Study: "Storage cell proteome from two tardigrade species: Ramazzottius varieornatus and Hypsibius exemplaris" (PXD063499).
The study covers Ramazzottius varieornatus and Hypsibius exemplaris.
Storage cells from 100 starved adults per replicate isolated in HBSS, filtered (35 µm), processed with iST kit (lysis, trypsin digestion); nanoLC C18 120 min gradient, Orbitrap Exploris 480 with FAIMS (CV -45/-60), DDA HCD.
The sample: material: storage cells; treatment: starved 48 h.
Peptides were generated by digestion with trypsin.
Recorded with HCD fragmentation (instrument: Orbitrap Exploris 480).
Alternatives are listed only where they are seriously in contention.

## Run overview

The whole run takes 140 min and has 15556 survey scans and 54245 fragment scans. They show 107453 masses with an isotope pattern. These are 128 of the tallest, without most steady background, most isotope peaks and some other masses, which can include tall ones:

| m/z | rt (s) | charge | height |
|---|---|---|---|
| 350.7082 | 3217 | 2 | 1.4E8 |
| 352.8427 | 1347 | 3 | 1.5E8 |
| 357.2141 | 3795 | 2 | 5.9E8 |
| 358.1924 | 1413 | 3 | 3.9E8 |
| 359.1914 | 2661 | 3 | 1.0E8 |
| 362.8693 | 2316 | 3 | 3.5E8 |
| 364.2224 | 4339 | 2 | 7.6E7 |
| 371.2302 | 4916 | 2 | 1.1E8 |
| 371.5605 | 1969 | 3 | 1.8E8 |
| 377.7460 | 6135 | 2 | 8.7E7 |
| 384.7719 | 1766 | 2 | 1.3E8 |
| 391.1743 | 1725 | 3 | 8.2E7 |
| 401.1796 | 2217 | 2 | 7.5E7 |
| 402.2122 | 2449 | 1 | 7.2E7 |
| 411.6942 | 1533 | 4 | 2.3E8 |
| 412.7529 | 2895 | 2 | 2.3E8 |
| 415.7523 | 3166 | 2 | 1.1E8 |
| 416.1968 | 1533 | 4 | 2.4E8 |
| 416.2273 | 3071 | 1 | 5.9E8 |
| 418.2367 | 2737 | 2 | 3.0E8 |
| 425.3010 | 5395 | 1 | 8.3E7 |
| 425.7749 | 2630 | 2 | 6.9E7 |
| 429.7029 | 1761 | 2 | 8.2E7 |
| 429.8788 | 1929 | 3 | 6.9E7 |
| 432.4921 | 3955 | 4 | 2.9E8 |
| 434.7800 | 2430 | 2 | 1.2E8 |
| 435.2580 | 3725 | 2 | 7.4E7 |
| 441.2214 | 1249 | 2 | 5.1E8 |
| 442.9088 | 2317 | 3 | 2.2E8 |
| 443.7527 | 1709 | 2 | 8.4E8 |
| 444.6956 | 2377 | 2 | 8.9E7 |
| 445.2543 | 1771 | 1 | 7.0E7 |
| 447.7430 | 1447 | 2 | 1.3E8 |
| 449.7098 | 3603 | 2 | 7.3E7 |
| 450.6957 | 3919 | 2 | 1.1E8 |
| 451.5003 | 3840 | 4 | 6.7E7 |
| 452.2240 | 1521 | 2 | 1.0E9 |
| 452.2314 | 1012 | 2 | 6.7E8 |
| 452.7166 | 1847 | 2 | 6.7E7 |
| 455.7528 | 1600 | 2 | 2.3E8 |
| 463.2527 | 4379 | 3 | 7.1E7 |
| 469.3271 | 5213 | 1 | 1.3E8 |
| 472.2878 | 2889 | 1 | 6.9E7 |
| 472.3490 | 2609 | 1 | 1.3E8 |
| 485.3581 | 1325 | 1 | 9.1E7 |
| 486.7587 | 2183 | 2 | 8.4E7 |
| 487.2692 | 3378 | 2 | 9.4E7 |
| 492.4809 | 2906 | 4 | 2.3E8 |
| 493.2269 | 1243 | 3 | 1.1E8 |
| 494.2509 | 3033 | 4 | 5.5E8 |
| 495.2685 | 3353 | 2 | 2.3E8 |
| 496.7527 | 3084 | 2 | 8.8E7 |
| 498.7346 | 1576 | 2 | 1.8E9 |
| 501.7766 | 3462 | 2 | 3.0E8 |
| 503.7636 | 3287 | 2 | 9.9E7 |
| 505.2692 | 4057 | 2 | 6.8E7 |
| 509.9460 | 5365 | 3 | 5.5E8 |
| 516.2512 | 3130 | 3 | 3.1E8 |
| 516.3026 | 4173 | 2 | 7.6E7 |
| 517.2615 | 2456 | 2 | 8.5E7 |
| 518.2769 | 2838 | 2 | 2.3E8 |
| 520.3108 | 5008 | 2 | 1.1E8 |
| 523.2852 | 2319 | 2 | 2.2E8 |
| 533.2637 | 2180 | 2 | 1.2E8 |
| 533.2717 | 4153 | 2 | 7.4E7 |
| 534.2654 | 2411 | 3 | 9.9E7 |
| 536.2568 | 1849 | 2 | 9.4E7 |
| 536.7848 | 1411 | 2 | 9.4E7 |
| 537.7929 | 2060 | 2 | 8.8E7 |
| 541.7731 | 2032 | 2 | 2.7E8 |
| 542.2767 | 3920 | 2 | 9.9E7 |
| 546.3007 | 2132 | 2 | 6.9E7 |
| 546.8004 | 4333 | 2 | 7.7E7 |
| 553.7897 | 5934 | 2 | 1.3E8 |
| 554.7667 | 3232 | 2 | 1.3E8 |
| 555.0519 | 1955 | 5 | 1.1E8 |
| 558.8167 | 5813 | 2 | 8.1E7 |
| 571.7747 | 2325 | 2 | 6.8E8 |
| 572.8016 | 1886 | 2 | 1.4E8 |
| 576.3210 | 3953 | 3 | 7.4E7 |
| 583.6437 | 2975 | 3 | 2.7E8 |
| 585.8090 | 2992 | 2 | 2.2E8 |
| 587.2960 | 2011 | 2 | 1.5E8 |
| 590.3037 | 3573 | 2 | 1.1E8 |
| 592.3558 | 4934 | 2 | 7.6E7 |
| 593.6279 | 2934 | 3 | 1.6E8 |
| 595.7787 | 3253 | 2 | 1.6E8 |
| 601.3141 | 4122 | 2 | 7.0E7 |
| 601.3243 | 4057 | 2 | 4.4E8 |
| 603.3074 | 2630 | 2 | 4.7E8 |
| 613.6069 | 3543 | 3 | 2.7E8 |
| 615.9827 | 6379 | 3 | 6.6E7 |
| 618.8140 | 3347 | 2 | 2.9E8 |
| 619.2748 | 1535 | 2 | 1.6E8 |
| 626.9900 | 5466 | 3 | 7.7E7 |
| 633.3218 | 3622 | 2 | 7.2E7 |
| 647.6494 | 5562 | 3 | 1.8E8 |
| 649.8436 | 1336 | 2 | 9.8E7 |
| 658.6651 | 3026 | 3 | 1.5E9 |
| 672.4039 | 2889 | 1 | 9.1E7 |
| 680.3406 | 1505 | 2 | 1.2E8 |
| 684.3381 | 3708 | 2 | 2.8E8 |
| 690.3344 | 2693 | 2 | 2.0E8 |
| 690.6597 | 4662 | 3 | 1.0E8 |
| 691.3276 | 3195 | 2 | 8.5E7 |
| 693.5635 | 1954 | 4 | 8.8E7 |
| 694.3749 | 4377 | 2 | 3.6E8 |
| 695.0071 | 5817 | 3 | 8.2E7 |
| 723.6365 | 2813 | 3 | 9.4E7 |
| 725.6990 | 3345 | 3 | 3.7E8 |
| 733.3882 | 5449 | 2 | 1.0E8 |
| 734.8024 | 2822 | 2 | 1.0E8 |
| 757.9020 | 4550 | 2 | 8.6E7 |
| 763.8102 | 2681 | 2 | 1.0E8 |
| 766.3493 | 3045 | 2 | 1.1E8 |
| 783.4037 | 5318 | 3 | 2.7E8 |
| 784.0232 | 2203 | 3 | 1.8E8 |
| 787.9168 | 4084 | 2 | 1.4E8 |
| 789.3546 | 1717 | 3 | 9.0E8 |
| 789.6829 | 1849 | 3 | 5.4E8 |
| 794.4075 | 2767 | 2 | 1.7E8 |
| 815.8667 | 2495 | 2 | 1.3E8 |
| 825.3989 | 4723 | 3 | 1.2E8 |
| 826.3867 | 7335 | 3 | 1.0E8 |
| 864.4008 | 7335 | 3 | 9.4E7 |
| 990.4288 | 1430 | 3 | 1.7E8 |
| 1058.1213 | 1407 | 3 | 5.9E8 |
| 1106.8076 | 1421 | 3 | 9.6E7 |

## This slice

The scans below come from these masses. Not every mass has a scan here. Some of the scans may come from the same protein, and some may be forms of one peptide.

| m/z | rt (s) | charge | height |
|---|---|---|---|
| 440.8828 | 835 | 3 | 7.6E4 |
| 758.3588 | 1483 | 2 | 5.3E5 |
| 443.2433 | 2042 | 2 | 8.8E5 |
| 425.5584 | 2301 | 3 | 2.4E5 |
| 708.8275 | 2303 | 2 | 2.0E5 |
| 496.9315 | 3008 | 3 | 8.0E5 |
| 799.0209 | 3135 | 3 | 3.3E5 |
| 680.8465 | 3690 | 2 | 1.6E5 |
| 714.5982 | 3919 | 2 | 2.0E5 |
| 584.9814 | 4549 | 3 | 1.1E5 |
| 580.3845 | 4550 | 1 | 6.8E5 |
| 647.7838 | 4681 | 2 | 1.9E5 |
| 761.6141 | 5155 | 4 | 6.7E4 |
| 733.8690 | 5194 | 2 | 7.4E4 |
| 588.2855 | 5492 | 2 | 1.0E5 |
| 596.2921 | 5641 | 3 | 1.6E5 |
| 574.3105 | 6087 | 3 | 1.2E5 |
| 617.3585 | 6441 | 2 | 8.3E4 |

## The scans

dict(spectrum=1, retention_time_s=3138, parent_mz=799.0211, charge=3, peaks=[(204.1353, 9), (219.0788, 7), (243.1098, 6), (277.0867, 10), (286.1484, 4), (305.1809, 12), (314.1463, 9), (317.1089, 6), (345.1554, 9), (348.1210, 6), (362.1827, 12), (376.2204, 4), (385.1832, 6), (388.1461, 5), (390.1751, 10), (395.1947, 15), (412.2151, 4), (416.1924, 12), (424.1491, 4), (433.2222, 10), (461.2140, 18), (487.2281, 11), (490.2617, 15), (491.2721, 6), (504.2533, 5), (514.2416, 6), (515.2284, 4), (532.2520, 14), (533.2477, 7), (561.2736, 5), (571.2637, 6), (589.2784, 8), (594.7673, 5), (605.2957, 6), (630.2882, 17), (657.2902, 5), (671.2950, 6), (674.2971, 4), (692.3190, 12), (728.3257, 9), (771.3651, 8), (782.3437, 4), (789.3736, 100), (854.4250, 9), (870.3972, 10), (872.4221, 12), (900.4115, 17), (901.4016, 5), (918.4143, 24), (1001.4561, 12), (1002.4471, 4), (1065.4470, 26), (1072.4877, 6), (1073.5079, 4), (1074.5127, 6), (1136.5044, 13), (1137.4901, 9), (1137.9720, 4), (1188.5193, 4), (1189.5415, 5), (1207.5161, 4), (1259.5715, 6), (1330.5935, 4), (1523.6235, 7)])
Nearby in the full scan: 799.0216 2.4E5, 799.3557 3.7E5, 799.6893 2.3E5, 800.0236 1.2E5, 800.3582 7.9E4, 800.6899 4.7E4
Interpreted peaks: y2+ = 204.1353, y3+ = 305.1809, y4+ = 376.2204, y6+ = 490.2617, y7+ = 605.2957, y8+ = 692.3190, y9+ = 789.3736, y9++ = 395.1947, y10+ = 918.4143, y11+ = 1065.4470, y12+ = 1136.5044, y13+ = 1207.5161, y16+ = 1523.6235, b5+ = 390.1751, b6+ = 461.2140, b7+ = 532.2520, b8+ = 589.2784, b11+ = 872.4221, b14+ = 1188.5193, b15+ = 1259.5715, b16+ = 1330.5935, y8-H2O+ = 674.2971, y9-H2O+ = 771.3651, y10-H2O+ = 900.4115, y10-NH3+ = 901.4016, y11-CH4SO+ = 1001.4561, y12-CH4SO+ = 1072.4877, b7-H2O+ = 514.2416, b8-H2O+ = 571.2637, b11-H2O+ = 854.4250, a5+ = 362.1827, a6+ = 433.2222, a7+ = 504.2533, a8+ = 561.2736, int(AM[Oxidation]) = 219.0788, int(GGGA) = 243.1098, int(M[Oxidation]E) = 277.0867, int(SDN) = 317.1089, int(AM[Oxidation]E) = 348.1210, int(SDNA) = 388.1461
Candidate sequences:
#1 FGGGAAAGPSVSDNAAM[Oxidation]EPSDGGATGK - 99%
From: Eukaryotic translation initiation factor 3 subunit G (RvY_15000-1, A0A1D1W0E6)

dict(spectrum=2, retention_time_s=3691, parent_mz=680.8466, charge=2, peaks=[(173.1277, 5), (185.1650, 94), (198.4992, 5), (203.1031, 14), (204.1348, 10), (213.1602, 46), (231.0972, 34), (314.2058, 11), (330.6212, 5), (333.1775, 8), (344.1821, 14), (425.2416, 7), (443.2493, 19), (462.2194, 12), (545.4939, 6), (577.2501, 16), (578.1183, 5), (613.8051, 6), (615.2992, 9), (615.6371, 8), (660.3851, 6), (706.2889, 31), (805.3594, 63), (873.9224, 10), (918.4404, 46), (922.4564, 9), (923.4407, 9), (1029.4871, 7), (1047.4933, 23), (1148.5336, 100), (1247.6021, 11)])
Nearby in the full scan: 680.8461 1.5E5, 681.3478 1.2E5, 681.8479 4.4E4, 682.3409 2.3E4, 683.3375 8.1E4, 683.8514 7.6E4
Interpreted peaks: y2+ = 204.1348, y3+ = 333.1775, y4+ = 462.2194, y5+ = 577.2501, y6+ = 706.2889, y7+ = 805.3594, y8+ = 918.4404, y9+ = 1047.4933, y10+ = 1148.5336, y11+ = 1247.6021, b2+ = 213.1602, b3+ = 314.2058, b4+ = 443.2493, y11-H2O++ = 615.2992, b4-H2O+ = 425.2416, a2+ = 185.1650, int(TE-CO) = 203.1031, int(TE) = 231.0972, int(TEI) = 344.1821
Candidate sequences:
#1 IVTEIVEDEEGK - 99%
From: Eukaryotic translation initiation factor 3 subunit G (RvY_15000-1, A0A1D1W0E6)

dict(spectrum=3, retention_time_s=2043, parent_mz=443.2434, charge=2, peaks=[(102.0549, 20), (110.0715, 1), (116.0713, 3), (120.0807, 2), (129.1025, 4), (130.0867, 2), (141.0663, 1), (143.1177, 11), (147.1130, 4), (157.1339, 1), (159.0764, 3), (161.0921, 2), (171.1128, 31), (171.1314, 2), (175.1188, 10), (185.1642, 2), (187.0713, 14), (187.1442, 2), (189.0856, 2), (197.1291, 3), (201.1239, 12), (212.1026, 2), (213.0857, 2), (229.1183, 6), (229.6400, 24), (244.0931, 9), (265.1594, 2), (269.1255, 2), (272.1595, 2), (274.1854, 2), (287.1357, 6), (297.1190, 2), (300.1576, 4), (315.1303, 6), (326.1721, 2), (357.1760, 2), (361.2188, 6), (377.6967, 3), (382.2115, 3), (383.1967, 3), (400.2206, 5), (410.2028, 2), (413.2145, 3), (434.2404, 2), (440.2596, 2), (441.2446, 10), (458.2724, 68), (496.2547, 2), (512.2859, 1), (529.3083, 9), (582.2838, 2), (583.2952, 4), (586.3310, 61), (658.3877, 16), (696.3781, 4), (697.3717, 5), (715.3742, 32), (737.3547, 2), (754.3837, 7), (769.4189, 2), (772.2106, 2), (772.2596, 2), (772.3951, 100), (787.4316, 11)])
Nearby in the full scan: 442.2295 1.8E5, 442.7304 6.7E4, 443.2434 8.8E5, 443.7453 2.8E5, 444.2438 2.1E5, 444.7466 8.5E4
Interpreted peaks: y1+ = 175.1188, y2+ = 274.1854, y3+ = 361.2188, y4+ = 458.2724, y4++ = 229.6400, y5+ = 529.3083, y5++ = 265.1594, y6+ = 586.3310, y7+ = 715.3742, y8+ = 772.3951, b2+ = 171.1128, b3+ = 300.1576, b4+ = 357.1760, y4-H2O+ = 440.2596, y4-NH3+ = 441.2446, y5-NH3+ = 512.2859, y8-H2O+ = 754.3837, y8-H2O++ = 377.6967, b5-H2O+ = 410.2028, a2+ = 143.1177, a3+ = 272.1595, parent-H2O++ = 434.2404, int(GE-CO) = 159.0764, int(GE) = 187.0713, int(GEG) = 244.0931, int(GEGA) = 315.1303, Imm-E = 102.0549
Candidate sequences:
#1 LGEGAPSVR - 99%
From: Eukaryotic translation initiation factor 3 subunit G (RvY_15000-1, A0A1D1W0E6)

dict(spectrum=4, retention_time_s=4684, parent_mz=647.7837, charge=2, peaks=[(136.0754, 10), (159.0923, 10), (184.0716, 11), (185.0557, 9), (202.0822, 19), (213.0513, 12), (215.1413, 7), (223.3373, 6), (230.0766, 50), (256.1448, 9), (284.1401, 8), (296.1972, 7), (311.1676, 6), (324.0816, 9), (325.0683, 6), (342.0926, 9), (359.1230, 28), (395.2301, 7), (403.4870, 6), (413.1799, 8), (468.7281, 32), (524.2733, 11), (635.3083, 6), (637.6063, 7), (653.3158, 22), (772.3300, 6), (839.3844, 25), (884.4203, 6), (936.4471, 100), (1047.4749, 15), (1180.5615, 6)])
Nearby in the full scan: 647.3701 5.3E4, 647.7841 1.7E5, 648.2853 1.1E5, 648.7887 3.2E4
Interpreted peaks: y3+ = 395.2301, y4+ = 524.2733, y5+ = 653.3158, y7+ = 936.4471, y7++ = 468.7281, b2+ = 230.0766, b3+ = 359.1230, y5-H2O+ = 635.3083, y8-H2O+ = 1047.4749, b2-NH3+ = 213.0513, b3-NH3+ = 342.0926, a2+ = 202.0822, int(PW-CO) = 256.1448, int(PW) = 284.1401, int(EPW) = 413.1799, Imm-W = 159.0923
Candidate sequences:
#1 NDEPWEETFK - 99%
From: Glucosidase II subunit alpha (RvY_07925-1, A0A1D1V411)

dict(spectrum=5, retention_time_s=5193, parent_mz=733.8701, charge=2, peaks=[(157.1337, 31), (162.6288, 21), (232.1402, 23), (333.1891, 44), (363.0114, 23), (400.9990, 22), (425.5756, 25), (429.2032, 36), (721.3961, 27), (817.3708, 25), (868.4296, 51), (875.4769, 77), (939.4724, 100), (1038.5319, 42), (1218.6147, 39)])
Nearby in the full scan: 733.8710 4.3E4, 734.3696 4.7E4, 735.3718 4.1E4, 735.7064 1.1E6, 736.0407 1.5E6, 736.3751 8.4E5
Interpreted peaks: y2+ = 232.1402, y3+ = 333.1891, y6+ = 721.3961, y7+ = 868.4296, y8+ = 939.4724, y9+ = 1038.5319, b4+ = 429.2032, y8-CH4SO+ = 875.4769, y11-CH4SO+ = 1218.6147, a2+ = 157.1337
Candidate sequences:
#1 IADEVAM[Oxidation]QFLTGR - 99%
From: Eukaryotic translation initiation factor 3 subunit G (RvY_15000-1, A0A1D1W0E6)

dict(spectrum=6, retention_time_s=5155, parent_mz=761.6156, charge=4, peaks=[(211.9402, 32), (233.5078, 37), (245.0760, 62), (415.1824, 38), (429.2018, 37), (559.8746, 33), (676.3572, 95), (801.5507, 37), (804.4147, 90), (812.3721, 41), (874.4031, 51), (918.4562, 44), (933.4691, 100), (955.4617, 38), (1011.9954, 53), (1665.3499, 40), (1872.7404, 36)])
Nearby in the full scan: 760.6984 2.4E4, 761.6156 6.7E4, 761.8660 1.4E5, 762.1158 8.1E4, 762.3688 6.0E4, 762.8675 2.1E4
Interpreted peaks: y7+ = 676.3572, y8+ = 804.4147, y9+ = 933.4691, y18++ = 955.4617, y19++ = 1011.9954, b4+ = 429.2018, b8+ = 874.4031, int(DE) = 245.0760, int(ADEV) = 415.1824
Candidate sequences:
#1 IADEVAM[Oxidation]QFLTGREDVM[Oxidation]ATEQSNTGGLK - 90%
From: Eukaryotic translation initiation factor 3 subunit G (RvY_15000-1, A0A1D1W0E6)

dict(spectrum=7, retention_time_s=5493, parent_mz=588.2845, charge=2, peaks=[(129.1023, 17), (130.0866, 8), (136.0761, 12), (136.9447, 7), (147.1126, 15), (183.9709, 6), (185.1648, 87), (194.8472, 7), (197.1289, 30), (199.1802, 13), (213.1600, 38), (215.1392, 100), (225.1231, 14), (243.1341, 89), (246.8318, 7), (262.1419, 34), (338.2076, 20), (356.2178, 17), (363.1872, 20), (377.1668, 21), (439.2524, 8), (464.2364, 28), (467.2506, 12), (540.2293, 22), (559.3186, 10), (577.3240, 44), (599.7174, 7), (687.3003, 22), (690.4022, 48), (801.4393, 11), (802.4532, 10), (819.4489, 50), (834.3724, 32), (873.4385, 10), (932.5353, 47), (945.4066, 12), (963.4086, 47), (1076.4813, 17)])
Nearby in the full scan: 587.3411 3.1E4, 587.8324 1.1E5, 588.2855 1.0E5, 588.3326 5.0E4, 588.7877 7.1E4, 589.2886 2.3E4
Interpreted peaks: y1+ = 147.1126, y2+ = 262.1419, y3+ = 377.1668, y4+ = 540.2293, y5+ = 687.3003, y6+ = 834.3724, y7+ = 963.4086, y8+ = 1076.4813, b2+ = 213.1600, y1-H2O+ = 129.1023, y1-NH3+ = 130.0866, y7-H2O+ = 945.4066, a2+ = 185.1648, Imm-Y = 136.0761
Candidate sequences:
#1 VLEFFYDDK - 99%
From: Glucosidase II subunit alpha (RvY_07925-1, A0A1D1V411)

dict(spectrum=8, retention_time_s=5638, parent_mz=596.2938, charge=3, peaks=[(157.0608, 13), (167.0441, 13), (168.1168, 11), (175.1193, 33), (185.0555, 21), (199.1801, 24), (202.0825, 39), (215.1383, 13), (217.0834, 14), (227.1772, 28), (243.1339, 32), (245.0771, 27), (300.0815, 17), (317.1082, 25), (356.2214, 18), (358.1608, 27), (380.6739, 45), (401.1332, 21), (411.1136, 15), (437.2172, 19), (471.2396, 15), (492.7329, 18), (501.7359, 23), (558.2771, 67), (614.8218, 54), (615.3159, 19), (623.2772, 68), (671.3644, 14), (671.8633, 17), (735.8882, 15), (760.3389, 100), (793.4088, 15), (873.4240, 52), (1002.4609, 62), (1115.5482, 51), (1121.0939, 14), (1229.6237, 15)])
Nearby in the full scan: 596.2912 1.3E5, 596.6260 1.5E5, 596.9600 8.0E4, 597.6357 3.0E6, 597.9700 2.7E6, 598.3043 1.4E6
Interpreted peaks: y1+ = 175.1193, y5+ = 623.2772, y6+ = 760.3389, y6++ = 380.6739, y7+ = 873.4240, y7++ = 437.2172, y8+ = 1002.4609, y8++ = 501.7359, y9+ = 1115.5482, y9++ = 558.2771, y10++ = 614.8218, y11++ = 671.3644, y12++ = 735.8882, y13++ = 793.4088, b2+ = 202.0825, b3+ = 317.1082, y8-H2O++ = 492.7329, b2-NH3+ = 185.0555, b3-NH3+ = 300.0815, int(LL-CO) = 199.1801, int(EL-CO) = 215.1383, int(DE-CO) = 217.0834, int(LL) = 227.1772, int(EL) = 243.1339, int(DE) = 245.0771, int(ELL) = 356.2214, int(DEL) = 358.1608, y11++ 13C = 671.8633
Candidate sequences:
#1 SNDELLLEIHGFEDR - 99%
From: Glucosidase II subunit alpha (RvY_07925-1, A0A1D1V411)

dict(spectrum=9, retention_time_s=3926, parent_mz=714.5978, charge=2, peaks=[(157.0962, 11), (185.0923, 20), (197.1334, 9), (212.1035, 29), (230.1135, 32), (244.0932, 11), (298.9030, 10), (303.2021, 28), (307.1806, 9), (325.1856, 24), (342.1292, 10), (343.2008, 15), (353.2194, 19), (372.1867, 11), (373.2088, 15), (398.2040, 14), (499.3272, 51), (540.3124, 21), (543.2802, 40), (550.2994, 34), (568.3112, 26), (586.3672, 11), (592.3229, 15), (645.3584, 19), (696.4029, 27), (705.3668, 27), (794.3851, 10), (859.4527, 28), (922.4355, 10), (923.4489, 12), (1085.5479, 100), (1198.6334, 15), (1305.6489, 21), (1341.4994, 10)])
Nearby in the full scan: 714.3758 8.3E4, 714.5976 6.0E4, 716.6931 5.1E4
Interpreted peaks: nothing assigned
Candidate sequences: none found

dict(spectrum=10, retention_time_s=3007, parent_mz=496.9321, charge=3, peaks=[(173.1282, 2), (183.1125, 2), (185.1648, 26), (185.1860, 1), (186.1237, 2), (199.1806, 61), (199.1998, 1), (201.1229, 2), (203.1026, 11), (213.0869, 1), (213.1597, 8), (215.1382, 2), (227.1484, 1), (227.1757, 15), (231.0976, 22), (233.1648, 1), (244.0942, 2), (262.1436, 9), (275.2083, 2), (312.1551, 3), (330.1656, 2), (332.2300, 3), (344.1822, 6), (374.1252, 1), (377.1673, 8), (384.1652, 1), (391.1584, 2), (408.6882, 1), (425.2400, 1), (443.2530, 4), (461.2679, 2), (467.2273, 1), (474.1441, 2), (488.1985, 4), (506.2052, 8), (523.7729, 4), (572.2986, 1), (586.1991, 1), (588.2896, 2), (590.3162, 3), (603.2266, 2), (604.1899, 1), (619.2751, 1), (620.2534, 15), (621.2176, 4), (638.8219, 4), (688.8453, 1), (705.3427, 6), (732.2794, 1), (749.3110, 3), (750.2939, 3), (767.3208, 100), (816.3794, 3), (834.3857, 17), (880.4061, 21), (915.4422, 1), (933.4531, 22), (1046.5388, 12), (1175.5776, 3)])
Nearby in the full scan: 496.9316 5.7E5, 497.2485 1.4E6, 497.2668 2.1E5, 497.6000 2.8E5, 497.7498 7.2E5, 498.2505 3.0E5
Against scan 2, the neutral mass is about 128.10 Da heavier. Shared peaks include scan 2's b2+ and b4+. Moved by the same mass: that scan's y2+ to 332.2300 (y3+ here), y3+ to 461.2679 (y4+ here), y4+ to 590.3162 (y5+ here), y5+ to 705.3427 (y6+ here), y6+ to 834.3857 (y7+ here).
Interpreted peaks: y2+ = 275.2083, y3+ = 332.2300, y4+ = 461.2679, y5+ = 590.3162, y6+ = 705.3427, y7+ = 834.3857, y8+ = 933.4531, y8++ = 467.2273, y9+ = 1046.5388, y9++ = 523.7729, y10+ = 1175.5776, y10++ = 588.2896, y11++ = 638.8219, b2+ = 213.1597, b4+ = 443.2530, y7-H2O+ = 816.3794, y7-H2O++ = 408.6882, y8-H2O+ = 915.4422, b4-H2O+ = 425.2400, a2+ = 185.1648, int(VTE-H2O) = 312.1551, int(VTE) = 330.1656, int(TEI) = 344.1822
Candidate sequences:
#1 IVTEIVEDEEGKK - 99%
From: Eukaryotic translation initiation factor 3 subunit G (RvY_15000-1, A0A1D1W0E6)

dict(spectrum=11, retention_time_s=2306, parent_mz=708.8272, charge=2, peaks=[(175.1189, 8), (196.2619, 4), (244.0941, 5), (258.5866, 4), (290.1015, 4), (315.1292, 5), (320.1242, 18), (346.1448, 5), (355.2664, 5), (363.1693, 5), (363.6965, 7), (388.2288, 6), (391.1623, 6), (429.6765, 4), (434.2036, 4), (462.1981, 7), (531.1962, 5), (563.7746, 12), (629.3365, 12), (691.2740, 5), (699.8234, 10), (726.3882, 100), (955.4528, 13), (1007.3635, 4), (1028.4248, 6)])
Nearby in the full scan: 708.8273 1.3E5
Interpreted peaks: y1+ = 175.1189, y6+ = 629.3365, y7+ = 726.3882, y7++ = 363.6965, y9+ = 955.4528, b3+ = 320.1242, b4+ = 391.1623, b5+ = 462.1981, b7+ = 691.2740, a4+ = 363.1693, a5+ = 434.2036, parent-H2O++ = 699.8234, int(GDA) = 244.0941, int(GDAA) = 315.1292
Candidate sequences:
#1 FGDAANDPPGAQTR - 90%
From: Eukaryotic translation initiation factor 3 subunit G (RvY_15000-1, A0A1D1W0E6)

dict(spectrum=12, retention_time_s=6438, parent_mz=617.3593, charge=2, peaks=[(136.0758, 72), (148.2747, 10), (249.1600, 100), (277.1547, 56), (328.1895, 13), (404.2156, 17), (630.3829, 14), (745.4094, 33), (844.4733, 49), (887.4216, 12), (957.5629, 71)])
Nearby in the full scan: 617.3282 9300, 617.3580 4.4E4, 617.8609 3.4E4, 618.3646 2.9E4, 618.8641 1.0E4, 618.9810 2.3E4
Interpreted peaks: y3+ = 404.2156, y5+ = 630.3829, y6+ = 745.4094, y7+ = 844.4733, y8+ = 957.5629, b2+ = 277.1547, a2+ = 249.1600, int(IVD) = 328.1895, Imm-Y = 136.0758
Candidate sequences:
#1 LYIVDLLQEK - 98%
From: Methyltransferase domain-containing protein (RvY_07213-1, A0A1D1V197)

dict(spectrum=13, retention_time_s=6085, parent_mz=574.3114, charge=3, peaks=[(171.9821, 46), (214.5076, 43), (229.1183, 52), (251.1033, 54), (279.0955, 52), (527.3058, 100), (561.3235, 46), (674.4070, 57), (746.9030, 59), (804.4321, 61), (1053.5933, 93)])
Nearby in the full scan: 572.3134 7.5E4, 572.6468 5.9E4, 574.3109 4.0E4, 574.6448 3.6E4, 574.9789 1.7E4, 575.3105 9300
Interpreted peaks: y5+ = 561.3235, y6+ = 674.4070, y9+ = 1053.5933, y9++ = 527.3058, y12++ = 746.9030, b2+ = 229.1183, int(DY-CO) = 251.1033, int(DY) = 279.0955
Candidate sequences:
#1 IDYYIHELLVDTVK - 90%
From: Glucosidase II subunit alpha (RvY_07925-1, A0A1D1V411)

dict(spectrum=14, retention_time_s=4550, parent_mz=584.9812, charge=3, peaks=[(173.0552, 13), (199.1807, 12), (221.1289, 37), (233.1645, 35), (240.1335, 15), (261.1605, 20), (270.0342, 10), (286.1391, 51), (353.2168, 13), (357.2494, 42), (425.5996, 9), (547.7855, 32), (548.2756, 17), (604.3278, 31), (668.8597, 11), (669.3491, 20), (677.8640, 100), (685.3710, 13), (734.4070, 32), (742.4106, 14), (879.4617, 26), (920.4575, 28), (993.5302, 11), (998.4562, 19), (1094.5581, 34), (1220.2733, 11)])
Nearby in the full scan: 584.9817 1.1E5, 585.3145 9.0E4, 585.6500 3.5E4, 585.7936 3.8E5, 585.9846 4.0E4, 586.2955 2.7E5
Interpreted peaks: y3+ = 357.2494, y6+ = 742.4106, y7+ = 879.4617, y8+ = 993.5302, y9+ = 1094.5581, y9++ = 547.7855, y10++ = 604.3278, y11++ = 677.8640, y12++ = 734.4070, b2+ = 173.0552, b3+ = 286.1391, y11-H2O++ = 668.8597, y11-NH3++ = 669.3491, int(LF-CO) = 233.1645, int(LF) = 261.1605
Candidate sequences:
#1 GDLLFLTNHQEQPIK - 99%
From: Signal peptidase complex catalytic subunit SEC11 (RvY_04158-1, A0A1D1UXI5)

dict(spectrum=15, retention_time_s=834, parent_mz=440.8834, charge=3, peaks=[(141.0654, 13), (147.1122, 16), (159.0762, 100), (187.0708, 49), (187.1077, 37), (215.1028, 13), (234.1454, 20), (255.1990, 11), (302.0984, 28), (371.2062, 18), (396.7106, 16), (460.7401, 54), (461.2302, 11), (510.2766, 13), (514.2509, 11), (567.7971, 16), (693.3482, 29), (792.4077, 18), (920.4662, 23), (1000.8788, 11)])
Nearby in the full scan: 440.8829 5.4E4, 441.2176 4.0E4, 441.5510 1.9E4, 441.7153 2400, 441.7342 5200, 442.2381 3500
Interpreted peaks: y1+ = 147.1122, y2+ = 234.1454, y3+ = 371.2062, y6+ = 693.3482, y7+ = 792.4077, y7++ = 396.7106, y9+ = 920.4662, y9++ = 460.7401, y10++ = 510.2766, y11++ = 567.7971, b2+ = 187.0708, b3+ = 302.0984, a2+ = 159.0762, int(DV-CO) = 187.1077, int(DV) = 215.1028
Candidate sequences:
#1 DADVGAVNHAHSK - 99%
From: Methyltransferase domain-containing protein (RvY_07213-1, A0A1D1V197)

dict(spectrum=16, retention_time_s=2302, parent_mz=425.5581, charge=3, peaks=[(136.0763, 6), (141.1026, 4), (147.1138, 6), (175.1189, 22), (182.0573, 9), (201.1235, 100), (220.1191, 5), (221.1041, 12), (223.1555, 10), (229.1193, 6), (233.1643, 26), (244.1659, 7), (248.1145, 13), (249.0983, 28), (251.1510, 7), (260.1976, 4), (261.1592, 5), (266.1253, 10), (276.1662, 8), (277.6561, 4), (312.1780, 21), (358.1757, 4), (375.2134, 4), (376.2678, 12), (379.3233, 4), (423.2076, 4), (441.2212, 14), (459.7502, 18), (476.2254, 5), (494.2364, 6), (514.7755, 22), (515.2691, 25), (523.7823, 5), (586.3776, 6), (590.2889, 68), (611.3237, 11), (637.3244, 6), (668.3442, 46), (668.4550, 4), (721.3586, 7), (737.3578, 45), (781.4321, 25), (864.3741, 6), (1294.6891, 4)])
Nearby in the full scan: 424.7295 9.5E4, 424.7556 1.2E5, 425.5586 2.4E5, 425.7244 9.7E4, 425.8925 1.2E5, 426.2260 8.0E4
Interpreted peaks: y1+ = 175.1189, y2+ = 312.1780, y3+ = 441.2212, y4++ = 277.6561, y5+ = 611.3237, y6+ = 668.3442, y7+ = 781.4321, y8++ = 459.7502, y9++ = 523.7823, b2+ = 229.1193, b4+ = 494.2364, b7+ = 721.3586, y3-H2O+ = 423.2076, y9-H2O++ = 514.7755, y9-NH3++ = 515.2691, b4-H2O+ = 476.2254, b5-NH3+ = 590.2889, a2+ = 201.1235, int(HI-CO) = 223.1555, int(HI) = 251.1510, int(QH) = 266.1253
Candidate sequences:
#1 DIQHIGGLEHR - 99%
From: Glucosidase II subunit alpha (RvY_07925-1, A0A1D1V411)

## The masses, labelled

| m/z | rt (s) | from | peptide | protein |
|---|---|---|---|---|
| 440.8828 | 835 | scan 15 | DADVGAVNHAHSK | Methyltransferase domain-containing protein (A0A1D1V197) |
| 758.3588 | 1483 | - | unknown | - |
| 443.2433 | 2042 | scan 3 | LGEGAPSVR | Eukaryotic translation initiation factor 3 subunit G (A0A1D1W0E6) |
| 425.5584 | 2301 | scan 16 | DIQHIGGLEHR | Glucosidase II subunit alpha (A0A1D1V411) |
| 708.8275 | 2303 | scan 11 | FGDAANDPPGAQTR | Eukaryotic translation initiation factor 3 subunit G (A0A1D1W0E6) |
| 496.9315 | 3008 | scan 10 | IVTEIVEDEEGKK | Eukaryotic translation initiation factor 3 subunit G (A0A1D1W0E6) |
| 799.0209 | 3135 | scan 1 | FGGGAAAGPSVSDNAAM[Oxidation]EPSDGGATGK | Eukaryotic translation initiation factor 3 subunit G (A0A1D1W0E6) |
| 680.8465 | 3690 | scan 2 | IVTEIVEDEEGK | Eukaryotic translation initiation factor 3 subunit G (A0A1D1W0E6) |
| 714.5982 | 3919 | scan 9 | unknown | - |
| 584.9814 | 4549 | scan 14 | GDLLFLTNHQEQPIK | Signal peptidase complex catalytic subunit SEC11 (A0A1D1UXI5) |
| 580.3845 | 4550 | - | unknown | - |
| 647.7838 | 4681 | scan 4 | NDEPWEETFK | Glucosidase II subunit alpha (A0A1D1V411) |
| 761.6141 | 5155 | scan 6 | IADEVAM[Oxidation]QFLTGREDVM[Oxidation]ATEQSNTGGLK | Eukaryotic translation initiation factor 3 subunit G (A0A1D1W0E6) |
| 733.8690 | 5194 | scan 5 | IADEVAM[Oxidation]QFLTGR | Eukaryotic translation initiation factor 3 subunit G (A0A1D1W0E6) |
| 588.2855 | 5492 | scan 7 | VLEFFYDDK | Glucosidase II subunit alpha (A0A1D1V411) |
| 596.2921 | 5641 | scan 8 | SNDELLLEIHGFEDR | Glucosidase II subunit alpha (A0A1D1V411) |
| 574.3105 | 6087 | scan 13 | IDYYIHELLVDTVK | Glucosidase II subunit alpha (A0A1D1V411) |
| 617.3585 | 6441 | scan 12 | LYIVDLLQEK | Methyltransferase domain-containing protein (A0A1D1V197) |

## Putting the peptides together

- Scans 1, 2, 3, 5, 6, 10 and 11: 7 peptides of Eukaryotic translation initiation factor 3 subunit G (RvY_15000-1, A0A1D1W0E6). These scans cover residues 18-26, 33-45, 73-86, 90-117 and 153-179 of its 283 residues.
- Scans 4, 7, 8, 13 and 16: 5 peptides of Glucosidase II subunit alpha (RvY_07925-1, A0A1D1V411). These scans cover residues 41-54, 71-85, 220-229, 547-557 and 904-912 of its 935 residues.
- Scans 12 and 15: 2 peptides of Methyltransferase domain-containing protein (RvY_07213-1, A0A1D1V197). These scans cover residues 85-94 and 218-230 of its 293 residues.